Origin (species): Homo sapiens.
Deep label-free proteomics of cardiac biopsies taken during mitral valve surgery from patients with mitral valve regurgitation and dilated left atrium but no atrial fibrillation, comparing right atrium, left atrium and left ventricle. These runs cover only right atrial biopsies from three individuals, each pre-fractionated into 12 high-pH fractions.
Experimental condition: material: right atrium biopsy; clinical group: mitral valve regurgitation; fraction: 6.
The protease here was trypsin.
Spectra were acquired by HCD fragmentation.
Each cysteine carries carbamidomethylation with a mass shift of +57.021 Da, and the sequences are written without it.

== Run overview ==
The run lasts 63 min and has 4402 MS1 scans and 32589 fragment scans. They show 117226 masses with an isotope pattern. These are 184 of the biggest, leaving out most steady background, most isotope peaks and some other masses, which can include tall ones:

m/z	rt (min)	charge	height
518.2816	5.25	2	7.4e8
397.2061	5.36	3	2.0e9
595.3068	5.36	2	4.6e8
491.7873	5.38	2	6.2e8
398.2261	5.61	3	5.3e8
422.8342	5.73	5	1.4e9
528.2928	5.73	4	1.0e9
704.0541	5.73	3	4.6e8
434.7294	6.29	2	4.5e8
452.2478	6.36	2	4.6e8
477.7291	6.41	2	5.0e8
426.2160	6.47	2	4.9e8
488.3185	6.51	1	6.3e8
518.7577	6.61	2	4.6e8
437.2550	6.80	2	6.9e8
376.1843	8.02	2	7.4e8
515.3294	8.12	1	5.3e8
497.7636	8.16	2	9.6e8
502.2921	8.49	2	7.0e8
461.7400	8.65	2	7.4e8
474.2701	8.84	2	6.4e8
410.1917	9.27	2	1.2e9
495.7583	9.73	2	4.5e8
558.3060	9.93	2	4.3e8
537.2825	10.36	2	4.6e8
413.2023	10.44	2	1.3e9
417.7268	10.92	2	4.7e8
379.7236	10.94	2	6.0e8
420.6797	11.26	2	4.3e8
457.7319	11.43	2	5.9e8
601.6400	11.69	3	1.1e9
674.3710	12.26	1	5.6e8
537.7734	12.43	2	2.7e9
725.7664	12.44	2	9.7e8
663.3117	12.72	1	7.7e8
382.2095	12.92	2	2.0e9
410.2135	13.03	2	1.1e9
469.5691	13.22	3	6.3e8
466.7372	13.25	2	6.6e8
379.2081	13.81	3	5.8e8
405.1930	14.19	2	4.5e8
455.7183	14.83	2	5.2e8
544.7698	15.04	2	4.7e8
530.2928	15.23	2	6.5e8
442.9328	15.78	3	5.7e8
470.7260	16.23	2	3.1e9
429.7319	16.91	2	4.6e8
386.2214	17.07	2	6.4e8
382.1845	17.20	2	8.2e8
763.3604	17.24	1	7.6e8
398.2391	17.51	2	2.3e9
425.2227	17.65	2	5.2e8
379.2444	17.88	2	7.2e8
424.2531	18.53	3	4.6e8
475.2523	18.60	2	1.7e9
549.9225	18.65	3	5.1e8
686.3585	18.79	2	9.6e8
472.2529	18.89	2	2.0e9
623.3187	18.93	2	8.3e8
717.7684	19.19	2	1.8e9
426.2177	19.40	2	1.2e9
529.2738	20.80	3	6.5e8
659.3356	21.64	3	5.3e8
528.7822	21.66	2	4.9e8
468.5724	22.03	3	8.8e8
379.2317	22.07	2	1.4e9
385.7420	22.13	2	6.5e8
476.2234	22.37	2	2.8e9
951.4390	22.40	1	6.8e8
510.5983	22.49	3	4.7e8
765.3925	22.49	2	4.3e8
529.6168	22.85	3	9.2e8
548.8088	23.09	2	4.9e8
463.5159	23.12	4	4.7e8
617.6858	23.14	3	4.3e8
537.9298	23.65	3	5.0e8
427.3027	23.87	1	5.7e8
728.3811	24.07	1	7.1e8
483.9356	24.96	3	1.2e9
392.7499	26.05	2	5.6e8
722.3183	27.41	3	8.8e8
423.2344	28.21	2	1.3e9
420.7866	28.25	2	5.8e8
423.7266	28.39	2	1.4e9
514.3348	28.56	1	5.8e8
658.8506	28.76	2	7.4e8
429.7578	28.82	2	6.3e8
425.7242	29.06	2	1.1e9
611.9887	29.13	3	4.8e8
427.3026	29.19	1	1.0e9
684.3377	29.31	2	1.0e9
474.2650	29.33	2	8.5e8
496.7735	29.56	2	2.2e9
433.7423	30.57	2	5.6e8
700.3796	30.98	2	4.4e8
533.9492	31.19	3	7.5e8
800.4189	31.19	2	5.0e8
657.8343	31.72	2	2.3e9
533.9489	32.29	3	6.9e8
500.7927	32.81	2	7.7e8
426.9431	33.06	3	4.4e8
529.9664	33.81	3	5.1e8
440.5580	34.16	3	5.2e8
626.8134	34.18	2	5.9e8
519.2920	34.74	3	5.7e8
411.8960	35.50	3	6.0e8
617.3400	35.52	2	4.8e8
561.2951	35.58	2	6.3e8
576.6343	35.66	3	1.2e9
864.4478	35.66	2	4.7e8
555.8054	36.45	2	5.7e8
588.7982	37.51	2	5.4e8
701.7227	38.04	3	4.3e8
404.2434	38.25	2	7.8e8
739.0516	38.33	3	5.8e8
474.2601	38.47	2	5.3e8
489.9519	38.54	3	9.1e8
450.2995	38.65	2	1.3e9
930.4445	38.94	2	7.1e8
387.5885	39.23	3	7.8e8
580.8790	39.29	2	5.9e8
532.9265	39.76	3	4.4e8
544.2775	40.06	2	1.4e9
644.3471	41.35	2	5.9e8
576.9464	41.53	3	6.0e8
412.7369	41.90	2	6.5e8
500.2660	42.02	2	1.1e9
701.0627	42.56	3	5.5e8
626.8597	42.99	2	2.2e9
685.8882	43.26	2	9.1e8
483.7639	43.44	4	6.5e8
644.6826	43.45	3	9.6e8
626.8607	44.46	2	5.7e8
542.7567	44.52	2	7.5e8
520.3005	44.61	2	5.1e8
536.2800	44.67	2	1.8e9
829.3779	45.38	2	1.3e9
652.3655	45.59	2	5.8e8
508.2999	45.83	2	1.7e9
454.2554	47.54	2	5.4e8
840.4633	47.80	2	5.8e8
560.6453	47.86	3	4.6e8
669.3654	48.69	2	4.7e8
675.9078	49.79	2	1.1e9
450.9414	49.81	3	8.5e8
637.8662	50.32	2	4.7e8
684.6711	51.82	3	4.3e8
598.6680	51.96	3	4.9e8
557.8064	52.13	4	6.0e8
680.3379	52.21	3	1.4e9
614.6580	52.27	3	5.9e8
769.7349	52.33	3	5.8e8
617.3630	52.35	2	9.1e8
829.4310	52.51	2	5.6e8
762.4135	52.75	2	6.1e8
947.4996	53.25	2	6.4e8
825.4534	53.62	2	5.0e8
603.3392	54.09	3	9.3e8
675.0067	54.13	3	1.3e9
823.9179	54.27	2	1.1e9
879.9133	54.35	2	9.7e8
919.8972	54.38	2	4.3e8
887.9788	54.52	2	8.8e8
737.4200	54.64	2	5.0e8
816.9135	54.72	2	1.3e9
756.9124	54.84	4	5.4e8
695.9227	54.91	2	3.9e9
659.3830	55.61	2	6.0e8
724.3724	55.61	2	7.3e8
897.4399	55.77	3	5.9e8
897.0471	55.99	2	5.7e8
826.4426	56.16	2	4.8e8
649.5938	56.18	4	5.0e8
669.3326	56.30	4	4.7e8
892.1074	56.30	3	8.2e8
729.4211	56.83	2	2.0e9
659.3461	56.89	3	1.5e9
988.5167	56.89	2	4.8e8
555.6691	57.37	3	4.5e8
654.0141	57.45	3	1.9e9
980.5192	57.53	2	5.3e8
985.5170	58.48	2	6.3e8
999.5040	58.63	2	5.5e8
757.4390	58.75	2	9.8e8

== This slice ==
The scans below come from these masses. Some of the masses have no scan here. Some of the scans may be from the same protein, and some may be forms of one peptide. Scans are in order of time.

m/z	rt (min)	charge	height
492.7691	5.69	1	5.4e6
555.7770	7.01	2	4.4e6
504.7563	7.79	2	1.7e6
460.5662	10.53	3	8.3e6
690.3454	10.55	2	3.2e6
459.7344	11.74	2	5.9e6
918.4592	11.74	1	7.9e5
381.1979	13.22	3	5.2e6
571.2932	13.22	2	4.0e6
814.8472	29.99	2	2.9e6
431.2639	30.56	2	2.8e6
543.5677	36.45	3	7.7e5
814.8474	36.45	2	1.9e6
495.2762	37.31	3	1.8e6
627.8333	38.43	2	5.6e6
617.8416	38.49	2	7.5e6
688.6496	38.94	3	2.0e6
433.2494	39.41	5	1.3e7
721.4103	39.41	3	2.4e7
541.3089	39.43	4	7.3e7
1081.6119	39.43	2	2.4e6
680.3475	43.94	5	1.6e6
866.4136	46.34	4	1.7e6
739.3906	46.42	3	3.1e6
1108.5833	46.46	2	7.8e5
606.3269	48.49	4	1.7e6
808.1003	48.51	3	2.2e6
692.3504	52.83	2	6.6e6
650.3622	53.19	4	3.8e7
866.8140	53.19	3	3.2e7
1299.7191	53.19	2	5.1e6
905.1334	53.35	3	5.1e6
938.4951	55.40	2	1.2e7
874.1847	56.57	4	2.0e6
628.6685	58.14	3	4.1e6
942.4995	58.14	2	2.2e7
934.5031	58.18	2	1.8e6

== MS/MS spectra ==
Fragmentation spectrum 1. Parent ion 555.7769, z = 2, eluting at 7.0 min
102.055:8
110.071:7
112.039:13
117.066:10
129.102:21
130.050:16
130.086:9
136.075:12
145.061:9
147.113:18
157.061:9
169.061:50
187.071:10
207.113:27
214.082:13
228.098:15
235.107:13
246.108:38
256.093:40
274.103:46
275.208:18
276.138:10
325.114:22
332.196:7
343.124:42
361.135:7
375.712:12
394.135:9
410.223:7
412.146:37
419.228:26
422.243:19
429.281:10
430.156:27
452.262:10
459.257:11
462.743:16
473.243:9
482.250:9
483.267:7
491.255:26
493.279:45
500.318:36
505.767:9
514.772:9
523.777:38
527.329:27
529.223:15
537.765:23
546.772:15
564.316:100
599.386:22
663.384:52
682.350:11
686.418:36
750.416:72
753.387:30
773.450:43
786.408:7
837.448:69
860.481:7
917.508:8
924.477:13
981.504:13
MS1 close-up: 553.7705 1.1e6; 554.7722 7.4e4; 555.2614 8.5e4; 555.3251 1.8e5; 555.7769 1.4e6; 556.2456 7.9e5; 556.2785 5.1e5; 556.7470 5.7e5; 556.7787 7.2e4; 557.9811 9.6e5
Leading candidate: (+42.01)-SGSSSVAAM(+15.99)KK
Confidence: 0.99
Other contenders: none found
From: Guanine nucleotide-binding protein G(I)/G(S)/G(O) subunit gamma-5 (GNG5, P63218)
Peak annotations:
102.06 a1
117.07 internal GS-CO
129.10 y1-H2O
130.05 b1
130.09 y1-NH3
145.06 internal GS
147.11 y1
169.06 b2-H2O
187.07 b2
246.11 a3
256.09 b3-H2O
274.10 b3
275.21 y2
276.14 internal M(+15.99)K
332.20 y6++
343.12 b4-H2O
361.14 b4
375.71 y7++
410.22 y8-H2O++
419.23 y8++
422.24 y3
429.28 y4-CH4SO
430.16 b5-H2O
459.26 y10-CH4SO++
462.74 y9++
482.25 y10-H2O++
491.26 y10++
493.28 y4
500.32 y5-CH4SO
523.78 parent-CH4SO++
529.22 b6-H2O
546.77 parent-H2O++
564.32 y5
599.39 y6-CH4SO
663.38 y6
686.42 y7-CH4SO
750.42 y7
773.45 y8-CH4SO
837.45 y8
860.48 y9-CH4SO
917.51 y10-CH4SO
924.48 y9
981.50 y10

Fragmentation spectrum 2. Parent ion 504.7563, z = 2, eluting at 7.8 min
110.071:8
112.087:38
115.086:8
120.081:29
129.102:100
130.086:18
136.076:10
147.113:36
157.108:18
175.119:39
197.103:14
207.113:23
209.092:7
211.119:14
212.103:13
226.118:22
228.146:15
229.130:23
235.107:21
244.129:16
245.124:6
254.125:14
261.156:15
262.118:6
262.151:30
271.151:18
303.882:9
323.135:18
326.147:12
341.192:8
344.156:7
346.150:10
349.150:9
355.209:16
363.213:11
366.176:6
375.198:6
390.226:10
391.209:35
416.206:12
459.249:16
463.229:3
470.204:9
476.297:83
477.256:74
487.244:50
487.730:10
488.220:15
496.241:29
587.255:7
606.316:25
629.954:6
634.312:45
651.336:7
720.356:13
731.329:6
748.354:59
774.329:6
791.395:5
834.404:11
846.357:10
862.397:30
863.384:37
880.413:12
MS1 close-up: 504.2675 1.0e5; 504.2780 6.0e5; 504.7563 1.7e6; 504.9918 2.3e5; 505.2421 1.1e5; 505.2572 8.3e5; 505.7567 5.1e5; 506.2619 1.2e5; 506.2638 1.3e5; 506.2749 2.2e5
Leading candidate: RVCAFNNK
Confidence: 0.99
Other contenders: none found
From: GTPase IMAP family member 8 (GIMAP8, Q8ND71)
Peak annotations:
112.09 immonium R-NH3
120.08 immonium F
129.10 y1-H2O
130.09 y1-NH3
147.11 y1
244.13 b4++
261.16 y2
375.20 y3
416.21 b3
459.25 a4
487.24 b4
496.24 parent-NH3++
606.32 a5
634.31 b5
720.36 a6
731.33 b6-NH3
748.35 b6
834.40 a7
862.40 b7

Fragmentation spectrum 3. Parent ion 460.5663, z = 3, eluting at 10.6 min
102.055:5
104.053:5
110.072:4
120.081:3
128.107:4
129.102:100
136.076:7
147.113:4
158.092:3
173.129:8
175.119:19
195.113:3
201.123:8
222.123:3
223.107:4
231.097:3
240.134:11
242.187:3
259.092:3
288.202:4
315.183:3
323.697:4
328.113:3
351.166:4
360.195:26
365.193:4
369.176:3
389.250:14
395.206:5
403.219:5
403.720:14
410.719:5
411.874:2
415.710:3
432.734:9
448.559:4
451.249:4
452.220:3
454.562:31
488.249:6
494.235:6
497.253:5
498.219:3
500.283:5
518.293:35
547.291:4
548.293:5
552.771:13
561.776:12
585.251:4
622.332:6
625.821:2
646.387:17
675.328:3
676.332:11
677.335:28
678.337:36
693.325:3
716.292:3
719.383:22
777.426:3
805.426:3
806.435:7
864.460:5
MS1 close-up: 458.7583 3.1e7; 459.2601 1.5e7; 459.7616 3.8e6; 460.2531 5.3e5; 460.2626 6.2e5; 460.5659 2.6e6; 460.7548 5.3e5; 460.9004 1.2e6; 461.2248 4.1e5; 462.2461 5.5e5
Leading candidate: EKEESMKETLR
Confidence: 0.99
Other contenders: none found
From: Dehydrogenase/reductase SDR family member 4 (DHRS4, Q9BTZ2) (or a close relative)
Peak annotations:
102.06 a1
104.05 immonium M
158.09 y1-NH3
175.12 y1
240.13 b2-H2O
288.20 y2
315.18 y5-NH3++
323.70 y5++
369.18 b3-H2O
389.25 y3
432.73 y7++
454.56 parent-H2O+++
488.25 y8-H2O++
497.25 y8++
498.22 b4-H2O
500.28 y4-H2O
518.29 y4
552.77 y9-H2O++
561.78 y9++
585.25 b5-H2O
625.82 y10++
646.39 y5
716.29 b6-H2O
777.43 y6
864.46 y7

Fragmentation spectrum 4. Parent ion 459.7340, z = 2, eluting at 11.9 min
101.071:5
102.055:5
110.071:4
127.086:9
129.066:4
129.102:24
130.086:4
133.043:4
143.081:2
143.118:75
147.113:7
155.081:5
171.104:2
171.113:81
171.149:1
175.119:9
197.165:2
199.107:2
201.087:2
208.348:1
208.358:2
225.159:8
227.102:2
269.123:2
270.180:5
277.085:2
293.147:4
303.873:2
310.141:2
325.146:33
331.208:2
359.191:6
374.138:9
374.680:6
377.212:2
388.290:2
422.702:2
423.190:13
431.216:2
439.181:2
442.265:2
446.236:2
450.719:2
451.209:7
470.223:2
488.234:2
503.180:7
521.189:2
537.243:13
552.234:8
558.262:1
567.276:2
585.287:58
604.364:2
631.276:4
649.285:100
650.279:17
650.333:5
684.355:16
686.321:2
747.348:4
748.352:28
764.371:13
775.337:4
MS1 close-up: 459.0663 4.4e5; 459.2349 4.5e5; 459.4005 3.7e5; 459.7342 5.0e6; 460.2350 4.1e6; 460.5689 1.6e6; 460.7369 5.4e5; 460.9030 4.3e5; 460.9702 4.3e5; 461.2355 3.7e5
Leading candidate: AVVPEM(+15.99)EK
Confidence: 0.99
Other contenders: none found
From: Dehydrogenase/reductase SDR family member 4 (DHRS4, Q9BTZ2) (or a close relative)
Peak annotations:
102.06 immonium E
129.10 y1-H2O
130.09 y1-NH3
143.12 a2
147.11 y1
171.11 b2
199.11 internal PE-CO
227.10 internal PE
270.18 b3
277.09 internal EM(+15.99)
293.15 y5-CH4SO++
325.15 y5++
359.19 y3-CH4SO
374.14 internal PEM(+15.99)
374.68 y6++
423.19 y3
488.23 y4-CH4SO
503.18 internal PEM(+15.99)E
552.23 y4
585.29 y5-CH4SO
631.28 y5-H2O
649.29 y5
684.36 y6-CH4SO
748.35 y6

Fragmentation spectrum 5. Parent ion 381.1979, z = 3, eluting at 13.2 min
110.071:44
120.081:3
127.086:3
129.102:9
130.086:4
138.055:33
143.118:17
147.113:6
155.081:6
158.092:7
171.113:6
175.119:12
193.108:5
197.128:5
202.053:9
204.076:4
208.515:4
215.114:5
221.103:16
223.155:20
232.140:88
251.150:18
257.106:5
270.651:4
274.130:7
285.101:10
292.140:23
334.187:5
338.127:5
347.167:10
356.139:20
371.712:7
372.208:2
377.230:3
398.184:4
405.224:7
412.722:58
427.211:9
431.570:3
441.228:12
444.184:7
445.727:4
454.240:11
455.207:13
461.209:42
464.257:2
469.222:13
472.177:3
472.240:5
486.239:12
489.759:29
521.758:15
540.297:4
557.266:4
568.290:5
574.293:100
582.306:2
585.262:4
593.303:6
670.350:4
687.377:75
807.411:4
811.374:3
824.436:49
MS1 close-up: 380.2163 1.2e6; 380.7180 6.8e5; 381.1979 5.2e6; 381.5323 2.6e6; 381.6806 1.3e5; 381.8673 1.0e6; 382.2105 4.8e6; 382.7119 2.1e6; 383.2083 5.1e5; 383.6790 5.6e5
Leading candidate: VAM(+15.99)HILNN(+0.98)GR
Confidence: 0.99
Other contenders: none found
From: Very long-chain specific acyl-CoA dehydrogenase, mitochondrial (ACADVL, P49748)
Peak annotations:
110.07 immonium H
143.12 a2
158.09 y1-NH3
171.11 b2
175.12 y1
215.11 y2-NH3
223.16 internal HI-CO
232.14 y2
251.15 internal HI
257.11 internal M(+15.99)H-CO
285.10 internal M(+15.99)H
347.17 y3
356.14 internal AM(+15.99)H
398.18 internal M(+15.99)HI
412.72 y7++
427.21 a4
444.18 y4-NH3
454.24 y8-CH4SO++
455.21 b4
461.21 y4
469.22 internal AM(+15.99)HI
486.24 y8++
489.76 y9-CH4SO++
521.76 y9++
540.30 a5
557.27 y5-NH3
568.29 b5
574.29 y5
670.35 y6-NH3
687.38 y6
807.41 y7-NH3
824.44 y7

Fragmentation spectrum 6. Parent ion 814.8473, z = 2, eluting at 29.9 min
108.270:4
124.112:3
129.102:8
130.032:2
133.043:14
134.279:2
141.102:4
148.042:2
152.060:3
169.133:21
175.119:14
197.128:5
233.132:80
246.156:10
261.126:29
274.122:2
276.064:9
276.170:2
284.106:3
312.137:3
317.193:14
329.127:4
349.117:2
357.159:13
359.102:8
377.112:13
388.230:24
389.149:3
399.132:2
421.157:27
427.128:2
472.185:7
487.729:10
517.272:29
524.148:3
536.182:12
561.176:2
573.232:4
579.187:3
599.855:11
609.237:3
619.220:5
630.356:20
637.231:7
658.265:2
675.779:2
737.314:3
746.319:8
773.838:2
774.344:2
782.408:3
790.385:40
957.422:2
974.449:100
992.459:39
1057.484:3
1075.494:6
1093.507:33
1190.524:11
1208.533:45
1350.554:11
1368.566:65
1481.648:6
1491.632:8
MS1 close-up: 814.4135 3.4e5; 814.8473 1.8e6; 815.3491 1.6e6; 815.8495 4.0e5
Leading candidate: M(+15.99)LCDTW(+15.99)CIEAAAR
Confidence: 0.90
Other contenders: none found
From: Very long-chain specific acyl-CoA dehydrogenase, mitochondrial (ACADVL, P49748)
Peak annotations:
133.04 immonium C(cam)
175.12 y1
197.13 b2-CH4SO
233.13 a2
246.16 y2
261.13 b2
274.12 internal LC
276.06 internal CD
317.19 y3
357.16 b3-CH4SO
359.10 internal CDT-H2O
377.11 internal CDT
388.23 y4
389.15 internal LCD
421.16 b3
472.19 b4-CH4SO
487.73 y8-H2O++
517.27 y5
536.18 b4
573.23 b5-CH4SO
579.19 internal CDTW(+15.99)
609.24 a5
619.22 b5-H2O
630.36 y6
637.23 b5
675.78 y11-H2O++
790.39 y7
974.45 y8-H2O
992.46 y8
1075.49 y9-H2O
1093.51 y9
1190.52 y10-H2O
1208.53 y10
1350.55 y11-H2O
1368.57 y11
1481.65 y12

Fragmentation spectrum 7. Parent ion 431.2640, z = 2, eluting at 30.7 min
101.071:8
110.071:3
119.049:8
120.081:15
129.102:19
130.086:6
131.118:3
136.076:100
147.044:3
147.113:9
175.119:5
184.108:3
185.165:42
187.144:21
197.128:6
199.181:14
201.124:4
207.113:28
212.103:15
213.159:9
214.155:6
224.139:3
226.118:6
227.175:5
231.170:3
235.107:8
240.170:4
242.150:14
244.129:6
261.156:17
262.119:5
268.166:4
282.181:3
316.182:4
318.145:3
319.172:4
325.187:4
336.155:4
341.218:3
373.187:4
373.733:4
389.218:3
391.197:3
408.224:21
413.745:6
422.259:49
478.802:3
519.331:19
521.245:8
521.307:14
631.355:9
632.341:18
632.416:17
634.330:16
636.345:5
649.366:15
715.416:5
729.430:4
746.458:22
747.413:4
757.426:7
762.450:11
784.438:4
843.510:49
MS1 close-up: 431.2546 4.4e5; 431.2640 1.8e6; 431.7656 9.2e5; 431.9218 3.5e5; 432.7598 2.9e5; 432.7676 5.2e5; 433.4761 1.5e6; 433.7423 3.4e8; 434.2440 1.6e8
Leading candidate: VLQIFNK
Confidence: 0.99
Other contenders: none found
From: MAP kinase-activated protein kinase 2 (MAPKAPK2, P49137)
Peak annotations:
101.07 immonium Q
120.08 immonium F
129.10 y1-H2O
130.09 y1-NH3
147.11 y1
185.17 a2
213.16 b2
244.13 y2-NH3
261.16 y2
325.19 y5++
341.22 b3
389.22 internal QIF
391.20 y3-NH3
408.22 y3
422.26 parent-H2O++
521.31 y4
632.34 y5-NH3
649.37 y5
715.42 b6
762.45 y6

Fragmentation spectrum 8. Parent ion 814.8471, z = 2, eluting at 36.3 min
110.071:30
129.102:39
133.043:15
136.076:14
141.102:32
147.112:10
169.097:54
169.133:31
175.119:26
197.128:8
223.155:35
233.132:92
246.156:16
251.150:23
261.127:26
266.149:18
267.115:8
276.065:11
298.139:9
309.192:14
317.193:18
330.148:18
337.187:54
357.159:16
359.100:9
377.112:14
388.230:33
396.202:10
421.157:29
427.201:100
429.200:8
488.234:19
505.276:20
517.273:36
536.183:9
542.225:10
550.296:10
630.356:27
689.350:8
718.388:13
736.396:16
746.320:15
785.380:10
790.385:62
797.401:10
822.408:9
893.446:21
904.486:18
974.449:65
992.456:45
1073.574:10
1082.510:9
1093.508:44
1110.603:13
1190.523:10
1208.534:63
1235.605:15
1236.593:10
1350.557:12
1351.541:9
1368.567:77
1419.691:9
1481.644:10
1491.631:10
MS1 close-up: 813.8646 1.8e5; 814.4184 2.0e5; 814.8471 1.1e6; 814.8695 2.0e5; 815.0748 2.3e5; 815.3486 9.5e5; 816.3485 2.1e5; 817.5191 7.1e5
Same precursor as scan 6, but 6 min later. Shared peaks include that scan's y5, y6, y7, y8, y9, y10, y11 and y12.
Leading candidate: M(+15.99)LCDTW(+15.99)CIEAAAR
Confidence: 0.90
Other contenders: none found
From: Very long-chain specific acyl-CoA dehydrogenase, mitochondrial (ACADVL, P49748)
Peak annotations:
133.04 immonium C(cam)
175.12 y1
197.13 b2-CH4SO
233.13 a2
246.16 y2
261.13 b2
276.07 internal CD
317.19 y3
357.16 b3-CH4SO
359.10 internal CDT-H2O
377.11 internal CDT
388.23 y4
421.16 b3
517.27 y5
536.18 b4
630.36 y6
790.39 y7
974.45 y8-H2O
992.46 y8
1093.51 y9
1190.52 y10-H2O
1208.53 y10
1350.56 y11-H2O
1351.54 y11-NH3
1368.57 y11
1481.64 y12

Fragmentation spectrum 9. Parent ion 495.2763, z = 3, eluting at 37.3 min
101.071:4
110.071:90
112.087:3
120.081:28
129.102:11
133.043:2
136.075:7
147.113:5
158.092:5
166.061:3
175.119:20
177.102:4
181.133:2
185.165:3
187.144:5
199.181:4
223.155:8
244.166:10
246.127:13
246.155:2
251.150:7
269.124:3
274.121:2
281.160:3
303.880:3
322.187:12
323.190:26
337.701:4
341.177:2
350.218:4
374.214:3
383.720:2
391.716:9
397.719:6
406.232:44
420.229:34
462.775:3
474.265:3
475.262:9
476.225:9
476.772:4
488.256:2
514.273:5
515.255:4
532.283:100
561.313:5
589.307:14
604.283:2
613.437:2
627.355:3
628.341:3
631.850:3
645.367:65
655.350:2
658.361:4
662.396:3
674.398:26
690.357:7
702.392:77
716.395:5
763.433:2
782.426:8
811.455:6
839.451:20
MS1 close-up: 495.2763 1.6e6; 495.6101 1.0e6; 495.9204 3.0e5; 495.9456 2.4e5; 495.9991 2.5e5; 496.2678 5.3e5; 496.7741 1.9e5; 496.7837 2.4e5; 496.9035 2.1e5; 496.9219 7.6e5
Leading candidate: GFRDLLHIGTQAR
Confidence: 0.99
Other contenders: none found
From: 5-oxoprolinase (OPLAH, O14841)
Peak annotations:
101.07 immonium Q
110.07 immonium H
112.09 immonium R-NH3
120.08 immonium F
158.09 y1-NH3
175.12 y1
177.10 a2
223.16 internal LH-CO
246.16 y2
251.15 internal LH
323.19 y6++
374.21 y3
391.72 y7++
420.23 b7++
475.26 y4
476.23 b4
476.77 b8++
514.27 y5-H2O
515.26 y5-NH3
532.28 y5
561.31 a5
589.31 b5
627.36 y6-H2O
628.34 y6-NH3
631.85 y11-NH3++
645.37 y6
655.35 b12++
674.40 a6
702.39 b6
782.43 y7
811.46 a7
839.45 b7

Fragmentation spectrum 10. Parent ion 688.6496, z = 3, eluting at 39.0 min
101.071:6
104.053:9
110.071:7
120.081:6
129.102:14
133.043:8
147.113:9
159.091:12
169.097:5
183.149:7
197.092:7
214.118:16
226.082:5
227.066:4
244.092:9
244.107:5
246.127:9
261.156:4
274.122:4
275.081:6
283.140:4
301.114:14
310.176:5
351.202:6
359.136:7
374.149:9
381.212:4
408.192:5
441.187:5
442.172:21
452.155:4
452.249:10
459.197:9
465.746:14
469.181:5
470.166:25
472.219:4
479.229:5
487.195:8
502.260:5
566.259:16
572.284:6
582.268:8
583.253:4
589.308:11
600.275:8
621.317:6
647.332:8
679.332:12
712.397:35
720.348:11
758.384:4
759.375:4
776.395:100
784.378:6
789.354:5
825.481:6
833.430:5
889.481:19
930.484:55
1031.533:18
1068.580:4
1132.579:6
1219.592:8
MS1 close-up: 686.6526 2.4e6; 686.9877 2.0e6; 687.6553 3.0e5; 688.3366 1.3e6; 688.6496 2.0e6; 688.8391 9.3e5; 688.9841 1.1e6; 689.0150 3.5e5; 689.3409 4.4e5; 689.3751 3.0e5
Leading candidate: VNCLDENGMTPLMHAAYK
Confidence: 0.99
Other contenders: none found
From: Ankyrin repeat and MYND domain-containing protein 2 (ANKMY2, Q8IV38)
Peak annotations:
104.05 immonium M
110.07 immonium H
129.10 y1-H2O
133.04 immonium C(cam)
147.11 y1
197.09 b2-NH3
214.12 b2
301.11 internal ENG
310.18 y2
374.15 b3
381.21 y3
452.25 y4
465.75 y8++
572.28 y5-NH3
589.31 y5
621.32 internal PLMHAA
720.35 y6
789.35 y14++
833.43 y7
930.48 y8
1031.53 y9
1219.59 y11

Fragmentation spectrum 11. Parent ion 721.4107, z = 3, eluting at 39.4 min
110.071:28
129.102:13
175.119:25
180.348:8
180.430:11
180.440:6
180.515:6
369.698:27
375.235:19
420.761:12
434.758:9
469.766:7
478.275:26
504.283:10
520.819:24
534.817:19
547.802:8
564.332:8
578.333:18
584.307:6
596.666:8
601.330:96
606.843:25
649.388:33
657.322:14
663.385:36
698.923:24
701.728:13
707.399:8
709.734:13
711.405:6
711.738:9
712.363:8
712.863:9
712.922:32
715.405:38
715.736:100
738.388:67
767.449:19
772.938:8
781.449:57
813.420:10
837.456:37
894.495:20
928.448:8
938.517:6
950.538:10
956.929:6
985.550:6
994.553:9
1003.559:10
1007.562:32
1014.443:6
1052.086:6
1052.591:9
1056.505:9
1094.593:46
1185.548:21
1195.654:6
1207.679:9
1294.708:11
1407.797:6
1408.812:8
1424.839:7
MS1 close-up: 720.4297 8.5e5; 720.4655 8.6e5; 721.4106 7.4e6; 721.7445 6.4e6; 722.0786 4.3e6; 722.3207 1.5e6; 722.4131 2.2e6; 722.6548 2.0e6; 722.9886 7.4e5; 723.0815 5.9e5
Leading candidate: RRAGLGSGLSLSGLVHPELSR
Confidence: 0.99
Other contenders: none found
From: Very long-chain specific acyl-CoA dehydrogenase, mitochondrial (ACADVL, P49748)
Peak annotations:
110.07 immonium H
175.12 y1
369.70 y6++
375.24 y3
434.76 b9++
469.77 b10-NH3++
478.28 b10++
534.82 b11++
547.80 y10++
578.33 b12++
584.31 y5-NH3
601.33 y5
606.84 b13++
663.39 b14++
712.92 b15++
715.41 parent-H2O+++
715.74 parent-NH3+++
738.39 y6
772.94 b16-NH3++
781.45 b16++
837.46 y7
894.50 b18++
938.52 b10-NH3
950.54 y8
985.55 b20-H2O++
994.55 b20++
1003.56 y20++
1007.56 y9
1094.59 y10
1195.65 b13-NH3
1207.68 y11
1294.71 y12
1407.80 y13
1408.81 y13 iso1
1424.84 b15

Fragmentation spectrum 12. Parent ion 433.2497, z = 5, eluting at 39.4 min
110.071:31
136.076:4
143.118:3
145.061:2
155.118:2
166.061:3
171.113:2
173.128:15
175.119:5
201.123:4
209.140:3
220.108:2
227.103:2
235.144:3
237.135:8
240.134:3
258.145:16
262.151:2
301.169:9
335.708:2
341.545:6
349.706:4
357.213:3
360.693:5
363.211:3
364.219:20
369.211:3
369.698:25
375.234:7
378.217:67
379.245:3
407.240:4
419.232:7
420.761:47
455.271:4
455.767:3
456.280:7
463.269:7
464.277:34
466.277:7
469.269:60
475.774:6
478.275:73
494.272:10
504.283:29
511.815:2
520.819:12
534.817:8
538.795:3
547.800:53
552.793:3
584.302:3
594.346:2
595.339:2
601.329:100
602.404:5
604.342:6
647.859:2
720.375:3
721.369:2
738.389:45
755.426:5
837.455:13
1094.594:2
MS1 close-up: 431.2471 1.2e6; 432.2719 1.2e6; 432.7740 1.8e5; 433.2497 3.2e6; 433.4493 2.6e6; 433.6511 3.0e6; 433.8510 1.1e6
Same neutral mass as scan 11, at another charge and at about the same time. The peaks in common include scan 11's y1, y3, y5, y6, y6++, y7, y10 and y10++.
Leading candidate: RRAGLGSGLSLSGLVHPELSR
Confidence: 0.99
Other contenders: none found
From: Very long-chain specific acyl-CoA dehydrogenase, mitochondrial (ACADVL, P49748)
Peak annotations:
110.07 immonium H
143.12 internal GL-CO
145.06 internal GS
171.11 internal GL
173.13 internal LS-CO
175.12 y1
201.12 internal LS
209.14 internal VH-CO
227.10 internal PE
237.14 internal VH
240.13 internal LGS-H2O
258.15 internal LGS
262.15 y2
301.17 y5++
349.71 b7++
357.21 internal SGLV
360.69 y6-H2O++
369.21 b8-H2O++
369.70 y6++
375.23 y3
378.22 b8++
407.24 internal GLVH
419.23 y7++
469.27 b10-H2O++
475.77 y8++
478.28 b10++
534.82 b11++
538.80 y10-H2O++
547.80 y10++
584.30 y5-NH3
594.35 b6-NH3
595.34 y11-H2O++
601.33 y5
604.34 y11++
647.86 y12++
720.38 y6-H2O
738.39 y6
755.43 b8
837.46 y7
1094.59 y10

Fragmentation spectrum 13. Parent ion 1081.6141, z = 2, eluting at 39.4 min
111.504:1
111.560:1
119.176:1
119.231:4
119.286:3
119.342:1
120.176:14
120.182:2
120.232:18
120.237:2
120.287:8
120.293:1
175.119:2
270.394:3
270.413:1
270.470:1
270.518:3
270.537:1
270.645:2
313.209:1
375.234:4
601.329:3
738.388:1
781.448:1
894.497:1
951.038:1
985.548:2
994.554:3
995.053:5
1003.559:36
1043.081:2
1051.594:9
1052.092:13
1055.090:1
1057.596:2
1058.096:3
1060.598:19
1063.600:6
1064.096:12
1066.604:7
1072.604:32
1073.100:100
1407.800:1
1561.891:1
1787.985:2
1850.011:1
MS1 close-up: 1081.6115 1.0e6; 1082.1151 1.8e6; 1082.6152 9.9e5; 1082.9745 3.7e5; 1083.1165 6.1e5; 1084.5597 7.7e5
Same neutral mass as scan 12, in a different charge state and at about the same time. The peaks in common include scan 12's y1, y3, y5 and y6.
Leading candidate: RRAGLGSGLSLSGLVHPELSR
Confidence: 0.90
Other contenders: none found
From: Very long-chain specific acyl-CoA dehydrogenase, mitochondrial (ACADVL, P49748)
Peak annotations:
175.12 y1
313.21 b2
375.23 y3
601.33 y5
738.39 y6
781.45 b16++
894.50 b18++
951.04 b19++
985.55 b20-H2O++
994.55 b20++
995.05 y20-NH3++
1003.56 y20++
1051.59 b11-NH3
1072.60 parent-H2O++
1073.10 parent-NH3++
1407.80 y13
1561.89 b16
1787.99 b18
1850.01 y19

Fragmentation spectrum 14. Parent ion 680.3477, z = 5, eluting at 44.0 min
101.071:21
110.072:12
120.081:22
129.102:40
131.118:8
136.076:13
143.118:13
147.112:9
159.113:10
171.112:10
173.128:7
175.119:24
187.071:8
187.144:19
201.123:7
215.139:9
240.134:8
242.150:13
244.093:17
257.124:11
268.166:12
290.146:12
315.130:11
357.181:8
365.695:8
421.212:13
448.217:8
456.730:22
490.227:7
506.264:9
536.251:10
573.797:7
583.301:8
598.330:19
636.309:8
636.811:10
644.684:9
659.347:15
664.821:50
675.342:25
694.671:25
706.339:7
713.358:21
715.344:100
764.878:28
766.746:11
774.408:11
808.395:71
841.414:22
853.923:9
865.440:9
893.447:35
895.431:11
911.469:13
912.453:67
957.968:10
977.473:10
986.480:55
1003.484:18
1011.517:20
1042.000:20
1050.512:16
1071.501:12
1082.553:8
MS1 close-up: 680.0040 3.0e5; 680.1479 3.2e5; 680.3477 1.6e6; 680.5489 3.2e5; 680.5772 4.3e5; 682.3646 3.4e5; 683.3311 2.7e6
Leading candidate: KQQNVDQAVATLQGEGLSVTGTVCHVGKAEDR selected as M+2
Confidence: 0.99
Other contenders: none found
From: Dehydrogenase/reductase SDR family member 4 (DHRS4, Q9BTZ2) (or a close relative)
Peak annotations:
101.07 immonium Q
110.07 immonium H
120.08 b2-H2O++
143.12 internal AV-CO
171.11 internal AV
173.13 internal LS-CO
175.12 y1
187.07 internal GE
187.14 internal TL-CO
201.12 internal LS
215.14 internal TL
240.13 b2-NH3
242.15 internal LQ
244.09 internal DQ
257.12 internal QQ
290.15 y2
315.13 internal DQA
357.18 b6++
421.21 b7++
448.22 b8-NH3++
456.73 b8++
490.23 y4
506.26 b9++
536.25 y9++
583.30 b11-H2O++
598.33 b5
636.31 y11++
636.81 y11++ iso1
664.82 y12++
675.34 y6
706.34 y13-H2O++
713.36 b6
715.34 y13++
764.88 y14++
774.41 y7
808.40 y15++
841.41 b7
893.45 y17++
895.43 b8-NH3
911.47 y8
912.45 b8
957.97 y18++
977.47 y19-H2O++
986.48 y19++
1011.52 b9
1042.00 y20-NH3++
1050.51 y20++
1071.50 y9
1082.55 b10

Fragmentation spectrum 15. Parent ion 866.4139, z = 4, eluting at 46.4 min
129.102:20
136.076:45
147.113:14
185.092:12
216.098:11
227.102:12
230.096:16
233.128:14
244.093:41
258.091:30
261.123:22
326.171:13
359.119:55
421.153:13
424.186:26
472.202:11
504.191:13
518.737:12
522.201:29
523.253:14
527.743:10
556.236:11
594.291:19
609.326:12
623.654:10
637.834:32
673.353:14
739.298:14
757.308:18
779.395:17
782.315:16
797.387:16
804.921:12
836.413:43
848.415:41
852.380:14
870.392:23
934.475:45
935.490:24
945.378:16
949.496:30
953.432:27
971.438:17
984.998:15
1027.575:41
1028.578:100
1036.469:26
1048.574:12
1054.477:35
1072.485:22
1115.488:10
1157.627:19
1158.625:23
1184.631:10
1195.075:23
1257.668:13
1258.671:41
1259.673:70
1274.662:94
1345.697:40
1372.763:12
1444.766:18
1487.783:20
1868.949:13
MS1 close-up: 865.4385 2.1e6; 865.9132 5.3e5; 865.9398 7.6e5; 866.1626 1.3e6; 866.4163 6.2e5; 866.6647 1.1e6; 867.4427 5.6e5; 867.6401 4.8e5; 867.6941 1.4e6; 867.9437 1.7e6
Leading candidate: ETTSHNSLTTPCYTPYYVAPEVLGPEKYDK selected as M+2
Confidence: 0.99
Other contenders: none found
From: MAP kinase-activated protein kinase 2 (MAPKAPK2, P49137)
Peak annotations:
129.10 y1-H2O
136.08 immonium Y
147.11 y1
227.10 internal PE
230.10 internal PC-CO
233.13 internal PY-CO
258.09 internal PC
261.12 internal PY
326.17 internal PEV
421.15 internal PCY
424.19 internal PYY
522.20 internal TPCY
523.25 internal PYYV
527.74 b10-H2O++
556.24 b5
594.29 internal PYYVA
637.83 y11++
673.35 y12++
739.30 b7-H2O
757.31 b7
779.40 y6
782.32 internal PCYTPY
836.41 y7
852.38 b8-H2O
870.39 b8
934.48 y16++
949.50 y8
953.43 b9-H2O
971.44 b9
985.00 y17++
1048.57 y9
1054.48 b10-H2O
1072.49 b10
1195.08 y20++
1274.66 y11
1345.70 y12
1444.77 y13

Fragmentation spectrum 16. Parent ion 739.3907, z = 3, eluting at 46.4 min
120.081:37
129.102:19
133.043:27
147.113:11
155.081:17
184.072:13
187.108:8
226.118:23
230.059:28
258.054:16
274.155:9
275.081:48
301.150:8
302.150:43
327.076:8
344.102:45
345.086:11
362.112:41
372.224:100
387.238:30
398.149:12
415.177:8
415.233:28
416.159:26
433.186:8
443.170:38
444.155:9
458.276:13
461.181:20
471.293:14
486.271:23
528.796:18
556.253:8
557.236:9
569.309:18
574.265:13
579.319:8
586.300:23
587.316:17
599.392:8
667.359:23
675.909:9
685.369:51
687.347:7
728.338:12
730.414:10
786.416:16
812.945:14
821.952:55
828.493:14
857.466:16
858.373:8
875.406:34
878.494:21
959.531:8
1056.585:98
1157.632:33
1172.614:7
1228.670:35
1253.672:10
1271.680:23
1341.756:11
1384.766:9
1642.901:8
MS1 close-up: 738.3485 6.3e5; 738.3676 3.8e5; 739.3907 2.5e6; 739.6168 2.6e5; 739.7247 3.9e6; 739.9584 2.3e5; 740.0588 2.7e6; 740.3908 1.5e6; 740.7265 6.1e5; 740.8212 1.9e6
Leading candidate: CNSVLPGFIATPMTQKVPQK
Confidence: 0.99
Other contenders: none found
From: (3R)-3-hydroxyacyl-CoA dehydrogenase (HSD17B8, Q92506)
Peak annotations:
120.08 immonium F
129.10 y1-H2O
133.04 a1
147.11 y1
155.08 internal PG
187.11 internal SV
226.12 internal PQ
258.05 b2-NH3
275.08 b2
301.15 internal NSV
302.15 internal PGF
344.10 b3-H2O
345.09 b3-NH3
362.11 b3
372.22 y3
415.23 internal LPGF
433.19 a4
443.17 b4-H2O
444.16 b4-NH3
461.18 b4
471.29 y4
486.27 internal PGFIA
528.80 y9++
556.25 b5-H2O
557.24 b5-NH3
574.27 b5
579.32 y10++
586.30 internal PMTQK
587.32 internal PGFIAT
599.39 y5
685.37 internal PMTQKV
728.34 b7
812.95 y15-H2O++
821.95 y15++
828.49 y7
858.37 b8-NH3
875.41 b8
878.49 y16++
959.53 y8
1056.59 y9
1157.63 y10
1228.67 y11
1341.76 y12
1642.90 y15

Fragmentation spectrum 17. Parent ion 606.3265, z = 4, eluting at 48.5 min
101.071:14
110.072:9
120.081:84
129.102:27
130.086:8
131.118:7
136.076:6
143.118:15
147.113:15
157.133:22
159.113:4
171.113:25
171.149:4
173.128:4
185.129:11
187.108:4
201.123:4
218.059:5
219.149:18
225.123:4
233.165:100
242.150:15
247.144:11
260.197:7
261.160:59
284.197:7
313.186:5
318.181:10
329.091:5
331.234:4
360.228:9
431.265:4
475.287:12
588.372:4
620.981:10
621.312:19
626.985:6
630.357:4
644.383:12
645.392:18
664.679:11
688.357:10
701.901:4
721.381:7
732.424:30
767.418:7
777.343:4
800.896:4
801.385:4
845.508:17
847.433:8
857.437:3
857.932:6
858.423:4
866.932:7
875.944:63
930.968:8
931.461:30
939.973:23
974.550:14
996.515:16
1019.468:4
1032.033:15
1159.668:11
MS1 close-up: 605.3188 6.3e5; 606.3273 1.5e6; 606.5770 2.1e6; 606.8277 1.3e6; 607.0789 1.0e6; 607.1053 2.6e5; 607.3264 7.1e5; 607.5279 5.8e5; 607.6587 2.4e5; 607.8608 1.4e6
Leading candidate: LFVALQGCMDKGKELSGLGSALK
Confidence: 0.99
Other contenders: none found
From: Very long-chain specific acyl-CoA dehydrogenase, mitochondrial (ACADVL, P49748)
Peak annotations:
101.07 immonium Q
120.08 immonium F
129.10 y1-H2O
130.09 y1-NH3
143.12 internal VA-CO
147.11 y1
157.13 internal AL-CO
171.11 internal VA
185.13 internal AL
201.12 y4-NH3++
218.06 internal GC
219.15 internal FV-CO
233.17 a2
242.15 internal LQ
247.14 internal FV
260.20 y2
261.16 b2
284.20 internal VAL
313.19 internal ALQ
318.18 internal FVA
331.23 y3
360.23 b3
431.27 b4
475.29 y5
588.37 y6
626.99 y18+++
644.38 y13++
645.39 y7
664.68 y19+++
688.36 y20+++
701.90 y14++
721.38 y21+++
732.42 y8
767.42 y15++
845.51 y9
847.43 y16++
866.93 y17-H2O++
875.94 y17++
930.97 y18-H2O++
931.46 y18-NH3++
939.97 y18++
974.55 y10
996.52 y19++
1032.03 y20++
1159.67 y12

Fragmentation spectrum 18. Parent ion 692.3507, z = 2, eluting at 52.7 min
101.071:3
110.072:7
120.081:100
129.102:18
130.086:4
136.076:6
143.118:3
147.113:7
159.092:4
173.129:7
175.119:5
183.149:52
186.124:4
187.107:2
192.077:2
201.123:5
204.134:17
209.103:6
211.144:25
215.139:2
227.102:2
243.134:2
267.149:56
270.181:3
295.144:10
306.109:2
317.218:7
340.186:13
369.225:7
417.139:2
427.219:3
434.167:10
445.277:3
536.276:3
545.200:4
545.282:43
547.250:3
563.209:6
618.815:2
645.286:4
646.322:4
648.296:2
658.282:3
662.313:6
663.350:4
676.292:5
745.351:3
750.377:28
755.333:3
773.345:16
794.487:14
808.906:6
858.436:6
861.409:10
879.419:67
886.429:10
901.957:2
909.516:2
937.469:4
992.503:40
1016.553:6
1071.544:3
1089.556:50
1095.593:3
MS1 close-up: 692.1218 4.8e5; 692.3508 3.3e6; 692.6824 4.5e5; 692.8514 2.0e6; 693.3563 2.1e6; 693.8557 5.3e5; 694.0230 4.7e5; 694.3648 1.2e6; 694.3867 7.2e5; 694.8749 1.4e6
Leading candidate: FFPLESW(+31.99)QIGK
Confidence: 0.90
Other contenders: none found
From: D-dopachrome decarboxylase (DDT, P30046)
Peak annotations:
101.07 immonium Q
120.08 immonium F
129.10 y1-H2O
130.09 y1-NH3
147.11 y1
159.09 immonium W
183.15 internal PL-CO
186.12 y2-H2O
187.11 y2-NH3
204.13 y2
211.14 internal PL
215.14 internal LE-CO
243.13 internal LE
267.15 a2
295.14 b2
306.11 internal SW(+31.99)
317.22 y3
340.19 internal PLE
427.22 internal PLES
434.17 internal SW(+31.99)Q
445.28 y4
536.28 y9-H2O++
545.28 y9++
547.25 internal SW(+31.99)QI
563.21 internal ESW(+31.99)Q
618.82 y10++
645.29 internal PLESW(+31.99)
646.32 y5-NH3
663.35 y5
750.38 y6
773.35 internal PLESW(+31.99)Q
861.41 y7-H2O
879.42 y7
992.50 y8
1071.54 y9-H2O
1089.56 y9

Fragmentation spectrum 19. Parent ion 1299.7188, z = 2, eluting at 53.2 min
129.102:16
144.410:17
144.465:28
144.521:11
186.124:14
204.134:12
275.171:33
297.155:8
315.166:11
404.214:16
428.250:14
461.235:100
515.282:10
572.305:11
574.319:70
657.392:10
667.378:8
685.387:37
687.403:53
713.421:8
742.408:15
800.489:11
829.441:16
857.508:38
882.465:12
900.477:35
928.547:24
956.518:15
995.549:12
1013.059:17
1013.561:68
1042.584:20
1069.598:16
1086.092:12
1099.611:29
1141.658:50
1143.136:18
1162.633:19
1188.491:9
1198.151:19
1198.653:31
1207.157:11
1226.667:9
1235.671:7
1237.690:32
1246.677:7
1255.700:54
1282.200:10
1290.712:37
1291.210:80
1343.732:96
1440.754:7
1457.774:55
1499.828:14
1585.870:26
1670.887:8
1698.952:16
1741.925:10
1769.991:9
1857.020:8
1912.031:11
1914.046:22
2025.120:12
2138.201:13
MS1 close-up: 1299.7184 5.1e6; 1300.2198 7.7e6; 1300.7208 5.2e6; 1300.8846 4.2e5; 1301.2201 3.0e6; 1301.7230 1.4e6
Leading candidate: GKELSGLGSALKNPFGNAGLLLGEAGK
Confidence: 0.99
Other contenders: none found
From: Very long-chain specific acyl-CoA dehydrogenase, mitochondrial (ACADVL, P49748)
Peak annotations:
129.10 y1-H2O
186.12 b2
204.13 y2
275.17 y3
297.16 b3-H2O
315.17 b3
404.21 y4
428.25 b4
461.24 y5
515.28 b5
572.31 b6
574.32 y6
657.39 a7
667.38 b7-H2O
685.39 b7
687.40 y7
742.41 b8
800.49 y8
829.44 b9
857.51 y9
882.47 b10-H2O
900.48 b10
928.55 y10
956.52 b20++
995.55 b11-H2O
1013.06 b21++
1013.56 b11
1042.58 y11
1069.60 b22++
1086.09 y23++
1099.61 y12
1141.66 b12
1162.63 b24++
1198.15 b25++
1198.65 y25-NH3++
1207.16 y25++
1226.67 b26++
1237.69 b13-H2O
1246.68 y13
1255.70 b13
1290.71 parent-H2O++
1291.21 parent-NH3++
1343.73 y14
1440.75 y15-NH3
1457.77 y15
1499.83 b15
1585.87 y16
1670.89 b17
1698.95 y17
1741.93 b18
1769.99 y18
1857.02 y19
1912.03 b20
1914.05 y20
2025.12 b21
2138.20 b22

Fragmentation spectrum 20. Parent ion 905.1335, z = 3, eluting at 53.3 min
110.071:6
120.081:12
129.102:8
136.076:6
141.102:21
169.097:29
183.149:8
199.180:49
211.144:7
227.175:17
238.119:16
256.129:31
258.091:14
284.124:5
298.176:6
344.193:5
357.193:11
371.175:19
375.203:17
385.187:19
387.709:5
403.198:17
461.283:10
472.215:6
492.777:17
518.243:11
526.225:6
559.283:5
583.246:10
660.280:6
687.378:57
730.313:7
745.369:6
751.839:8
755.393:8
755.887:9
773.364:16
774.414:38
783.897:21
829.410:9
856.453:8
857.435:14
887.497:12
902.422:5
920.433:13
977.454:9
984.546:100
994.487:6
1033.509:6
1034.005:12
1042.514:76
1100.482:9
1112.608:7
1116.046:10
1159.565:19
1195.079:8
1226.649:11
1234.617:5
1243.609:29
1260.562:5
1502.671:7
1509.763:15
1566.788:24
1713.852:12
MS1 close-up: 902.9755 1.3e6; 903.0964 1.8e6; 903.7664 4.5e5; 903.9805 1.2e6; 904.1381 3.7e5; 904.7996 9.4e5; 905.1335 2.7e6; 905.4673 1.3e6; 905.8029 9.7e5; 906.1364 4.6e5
Leading candidate: LLPASFPCIFGPGENQPLSPEASRK selected as M+1
Confidence: 0.99
Other contenders: none found
From: 5-oxoprolinase (OPLAH, O14841)
Peak annotations:
120.08 immonium F
129.10 y1-H2O
141.10 internal PA-CO
169.10 internal PA
183.15 internal LP-CO
199.18 a2
211.14 internal LP
227.18 b2
238.12 internal PAS-H2O
256.13 internal PAS
258.09 internal PC
284.12 internal PGE
298.18 internal PLS
344.19 y6++
371.18 internal PCI
387.71 y7++
403.20 internal PASF
461.28 y4
492.78 y9++
518.24 internal FPCI
526.23 internal PGENQ
660.28 internal PASFPC
687.38 y6
755.39 y14++
774.41 y7
783.90 y15++
829.41 y23+++
857.44 y16++
887.50 y8
984.55 y9
1033.51 y19-H2O++
1034.01 y19-NH3++
1042.51 y19++
1112.61 y10
1116.05 y20++
1159.57 y21++
1195.08 y22++
1226.65 y11
1243.61 y23++
1509.76 y14
1566.79 y15
1713.85 y16

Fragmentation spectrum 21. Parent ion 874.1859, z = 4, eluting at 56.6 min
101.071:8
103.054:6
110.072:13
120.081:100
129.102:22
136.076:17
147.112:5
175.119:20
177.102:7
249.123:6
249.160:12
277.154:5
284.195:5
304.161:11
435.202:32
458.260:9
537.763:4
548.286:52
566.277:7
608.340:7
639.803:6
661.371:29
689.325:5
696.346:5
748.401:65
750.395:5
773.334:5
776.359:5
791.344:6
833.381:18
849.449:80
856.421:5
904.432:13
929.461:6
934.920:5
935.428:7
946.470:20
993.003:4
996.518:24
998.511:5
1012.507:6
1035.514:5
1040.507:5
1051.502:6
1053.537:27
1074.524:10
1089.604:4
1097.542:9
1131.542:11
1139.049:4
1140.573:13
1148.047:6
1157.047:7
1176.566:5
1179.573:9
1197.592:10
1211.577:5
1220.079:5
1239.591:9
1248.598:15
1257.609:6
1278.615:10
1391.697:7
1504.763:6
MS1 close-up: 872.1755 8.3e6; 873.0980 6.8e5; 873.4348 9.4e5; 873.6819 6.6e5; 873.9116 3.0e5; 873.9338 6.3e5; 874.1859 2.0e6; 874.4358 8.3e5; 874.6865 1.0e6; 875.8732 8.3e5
Leading candidate: KLTDACSGLQGFLIFHSFGGGTGSGFTSLLMER selected as M+2
Confidence: 0.99
Other contenders: none found
From: Tubulin alpha-8 chain (TUBA8, Q9NY65)
Peak annotations:
101.07 immonium Q
110.07 immonium H
120.08 immonium F
175.12 y1
249.12 internal FT
304.16 y2
435.20 y3
458.26 b4
537.76 b10++
548.29 y4
566.28 b11++
639.80 b12++
661.37 y5
689.33 b6
696.35 b13++
748.40 y6
776.36 b7
833.38 b8
849.45 y7
929.46 b17-H2O++
946.47 b9
996.52 y8
1040.51 b19++
1053.54 y9
1074.52 b10
1097.54 b21++
1131.54 b11
1139.05 b22-H2O++
1140.57 y10
1176.57 b23++
1179.57 y11-H2O
1197.59 y11
1211.58 b24-NH3++
1220.08 b24++
1239.59 b25-H2O++
1248.60 b25++
1278.62 b12
1391.70 b13
1504.76 b14

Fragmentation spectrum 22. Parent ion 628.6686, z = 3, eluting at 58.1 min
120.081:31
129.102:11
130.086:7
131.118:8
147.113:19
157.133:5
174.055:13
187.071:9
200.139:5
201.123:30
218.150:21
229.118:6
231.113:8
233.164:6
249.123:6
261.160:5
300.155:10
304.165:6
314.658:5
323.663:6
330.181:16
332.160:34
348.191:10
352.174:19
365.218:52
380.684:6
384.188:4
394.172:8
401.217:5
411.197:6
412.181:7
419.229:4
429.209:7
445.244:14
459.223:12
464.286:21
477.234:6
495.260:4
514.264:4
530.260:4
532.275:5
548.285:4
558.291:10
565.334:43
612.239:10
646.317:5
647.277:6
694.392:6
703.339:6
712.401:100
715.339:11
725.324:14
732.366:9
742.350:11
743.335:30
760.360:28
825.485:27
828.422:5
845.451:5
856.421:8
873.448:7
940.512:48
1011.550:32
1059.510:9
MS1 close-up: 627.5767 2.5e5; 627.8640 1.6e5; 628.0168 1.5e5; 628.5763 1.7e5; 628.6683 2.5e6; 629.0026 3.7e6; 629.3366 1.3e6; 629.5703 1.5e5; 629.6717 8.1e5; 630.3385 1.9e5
Leading candidate: LW(+31.99)ISNGGLADIFTVFAK
Confidence: 0.90
Other contenders: none found
From: Very long-chain specific acyl-CoA dehydrogenase, mitochondrial (ACADVL, P49748)
Peak annotations:
120.08 immonium F
129.10 y1-H2O
130.09 y1-NH3
147.11 y1
187.07 internal AD
200.14 y2-H2O
201.12 y2-NH3
218.15 y2
229.12 internal DI
231.11 internal FT-H2O
233.16 internal IF-CO
249.12 internal FT
261.16 internal IF
300.16 internal LAD
304.17 a2
332.16 b2
348.19 y3-NH3
365.22 y3
419.23 internal TVFA
445.24 b3
464.29 y4
477.23 internal DIFT
495.26 internal FTVF
514.26 b4-H2O
532.28 b4
565.33 y5
646.32 b5
694.39 y6-H2O
703.34 b6
712.40 y6
732.37 a7
742.35 b7-H2O
743.34 b7-NH3
760.36 b7
825.49 y7
845.45 a8
856.42 b8-NH3
873.45 b8
940.51 y8
1011.55 y9
1059.51 b10

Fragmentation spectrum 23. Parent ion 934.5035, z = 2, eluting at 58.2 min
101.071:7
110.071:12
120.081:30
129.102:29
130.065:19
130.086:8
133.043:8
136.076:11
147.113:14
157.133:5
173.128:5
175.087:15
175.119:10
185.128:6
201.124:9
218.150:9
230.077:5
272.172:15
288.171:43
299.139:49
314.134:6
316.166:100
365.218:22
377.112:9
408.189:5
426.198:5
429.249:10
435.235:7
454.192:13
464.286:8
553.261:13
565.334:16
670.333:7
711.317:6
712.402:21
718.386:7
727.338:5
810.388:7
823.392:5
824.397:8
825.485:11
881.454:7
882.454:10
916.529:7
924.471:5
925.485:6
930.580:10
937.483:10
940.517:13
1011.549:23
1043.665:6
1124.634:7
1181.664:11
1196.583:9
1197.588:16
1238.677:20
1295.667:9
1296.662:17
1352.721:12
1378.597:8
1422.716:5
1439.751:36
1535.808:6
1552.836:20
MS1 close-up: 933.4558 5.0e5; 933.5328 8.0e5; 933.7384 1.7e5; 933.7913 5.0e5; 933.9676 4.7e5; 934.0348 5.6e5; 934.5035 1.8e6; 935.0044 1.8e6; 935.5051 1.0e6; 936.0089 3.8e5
Relative to scan 22, the neutral mass is about 15.99 Da lighter. The peaks in common include that scan's y2, y3, y4, y5, y6, y7, y8 and y9. Shifted by that mass: scan 22's b2 to 316.17, b3 to 429.25.
Leading candidate: LW(+15.99)ISNGGLADIFTVFAK
Confidence: 0.75
Other contenders: none found
From: Very long-chain specific acyl-CoA dehydrogenase, mitochondrial (ACADVL, P49748), if the peptide is right
Peak annotations:
120.08 immonium F
129.10 y1-H2O
130.09 y1-NH3
147.11 y1
157.13 internal LA-CO
185.13 internal LA
201.12 y2-NH3
218.15 y2
288.17 a2
316.17 b2
365.22 y3
429.25 b3
464.29 y4
565.33 y5
712.40 y6
727.34 b7-NH3
825.49 y7
940.52 y8
1011.55 y9
1124.63 y10
1181.66 y11
1238.68 y12
1352.72 y13
1422.72 y14-NH3
1439.75 y14
1535.81 y15-NH3
1552.84 y15

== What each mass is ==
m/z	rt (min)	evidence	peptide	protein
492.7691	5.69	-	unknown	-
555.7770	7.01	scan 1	(+42.01)-SGSSSVAAM(+15.99)KK	GNG5
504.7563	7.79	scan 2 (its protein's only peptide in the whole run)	RVCAFNNK	GIMAP8 (rests on one peptide)
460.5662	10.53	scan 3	EKEESMKETLR	DHRS4 (or a close relative)
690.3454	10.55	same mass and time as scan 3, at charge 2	EKEESMKETLR	DHRS4 (or a close relative)
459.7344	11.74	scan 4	AVVPEM(+15.99)EK	DHRS4 (or a close relative)
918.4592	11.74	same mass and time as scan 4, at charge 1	AVVPEM(+15.99)EK	DHRS4 (or a close relative)
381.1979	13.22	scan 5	VAM(+15.99)HILNN(+0.98)GR	ACADVL
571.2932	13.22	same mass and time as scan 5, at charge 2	VAM(+15.99)HILNN(+0.98)GR	ACADVL
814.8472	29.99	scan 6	M(+15.99)LCDTW(+15.99)CIEAAAR	ACADVL
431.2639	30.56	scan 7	VLQIFNK	MAPKAPK2
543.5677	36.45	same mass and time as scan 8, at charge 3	M(+15.99)LCDTW(+15.99)CIEAAAR	ACADVL
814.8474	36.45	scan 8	M(+15.99)LCDTW(+15.99)CIEAAAR	ACADVL
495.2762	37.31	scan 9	GFRDLLHIGTQAR	OPLAH
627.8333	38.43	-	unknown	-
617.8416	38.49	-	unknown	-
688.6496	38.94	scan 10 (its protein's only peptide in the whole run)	VNCLDENGMTPLMHAAYK	ANKMY2 (rests on one peptide)
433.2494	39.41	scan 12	RRAGLGSGLSLSGLVHPELSR	ACADVL
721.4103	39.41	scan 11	RRAGLGSGLSLSGLVHPELSR	ACADVL
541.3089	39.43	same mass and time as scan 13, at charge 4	RRAGLGSGLSLSGLVHPELSR	ACADVL
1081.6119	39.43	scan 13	RRAGLGSGLSLSGLVHPELSR	ACADVL
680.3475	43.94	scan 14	KQQNVDQAVATLQGEGLSVTGTVCHVGKAEDR selected as M+2	DHRS4 (or a close relative)
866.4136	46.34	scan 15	ETTSHNSLTTPCYTPYYVAPEVLGPEKYDK selected as M+2	MAPKAPK2
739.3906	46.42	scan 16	CNSVLPGFIATPMTQKVPQK	HSD17B8
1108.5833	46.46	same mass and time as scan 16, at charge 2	CNSVLPGFIATPMTQKVPQK	HSD17B8
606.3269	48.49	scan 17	LFVALQGCMDKGKELSGLGSALK	ACADVL
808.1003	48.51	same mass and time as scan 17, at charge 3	LFVALQGCMDKGKELSGLGSALK	ACADVL
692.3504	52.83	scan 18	FFPLESW(+31.99)QIGK	DDT
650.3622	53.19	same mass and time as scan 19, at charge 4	GKELSGLGSALKNPFGNAGLLLGEAGK	ACADVL
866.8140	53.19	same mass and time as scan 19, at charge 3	GKELSGLGSALKNPFGNAGLLLGEAGK	ACADVL
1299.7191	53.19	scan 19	GKELSGLGSALKNPFGNAGLLLGEAGK	ACADVL
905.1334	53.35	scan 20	LLPASFPCIFGPGENQPLSPEASRK selected as M+1	OPLAH
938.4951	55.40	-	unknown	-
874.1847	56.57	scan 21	KLTDACSGLQGFLIFHSFGGGTGSGFTSLLMER selected as M+2	TUBA8
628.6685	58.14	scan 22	LW(+31.99)ISNGGLADIFTVFAK	ACADVL
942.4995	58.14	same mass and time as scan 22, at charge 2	LW(+31.99)ISNGGLADIFTVFAK	ACADVL
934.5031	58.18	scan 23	LW(+15.99)ISNGGLADIFTVFAK (uncertain)	ACADVL, if the peptide is right

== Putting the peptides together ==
- Scans 3, 4 and 14: 3 peptides of Dehydrogenase/reductase SDR family member 4 (DHRS4, Q9BTZ2). These scans cover residues 65-96, 151-158 and 228-238 of its 278 residues. Each could also come from a close relative.
- Scans 5, 6, 8, 11, 12, 13, 17, 19 and 22: 6 peptides of Very long-chain specific acyl-CoA dehydrogenase, mitochondrial (ACADVL, P49748). These scans cover residues 248-264, 332-341, 470-507, 511-531 and 601-613 of its 655 residues. Scan 23 may belong here too.
- Scans 7 and 15: 2 peptides of MAP kinase-activated protein kinase 2 (MAPKAPK2, P49137). These scans cover residues 78-84 and 213-242 of its 400 residues.
- Scans 9 and 20: 2 peptides of 5-oxoprolinase (OPLAH, O14841). These scans cover residues 103-115 and 401-425 of its 1288 residues.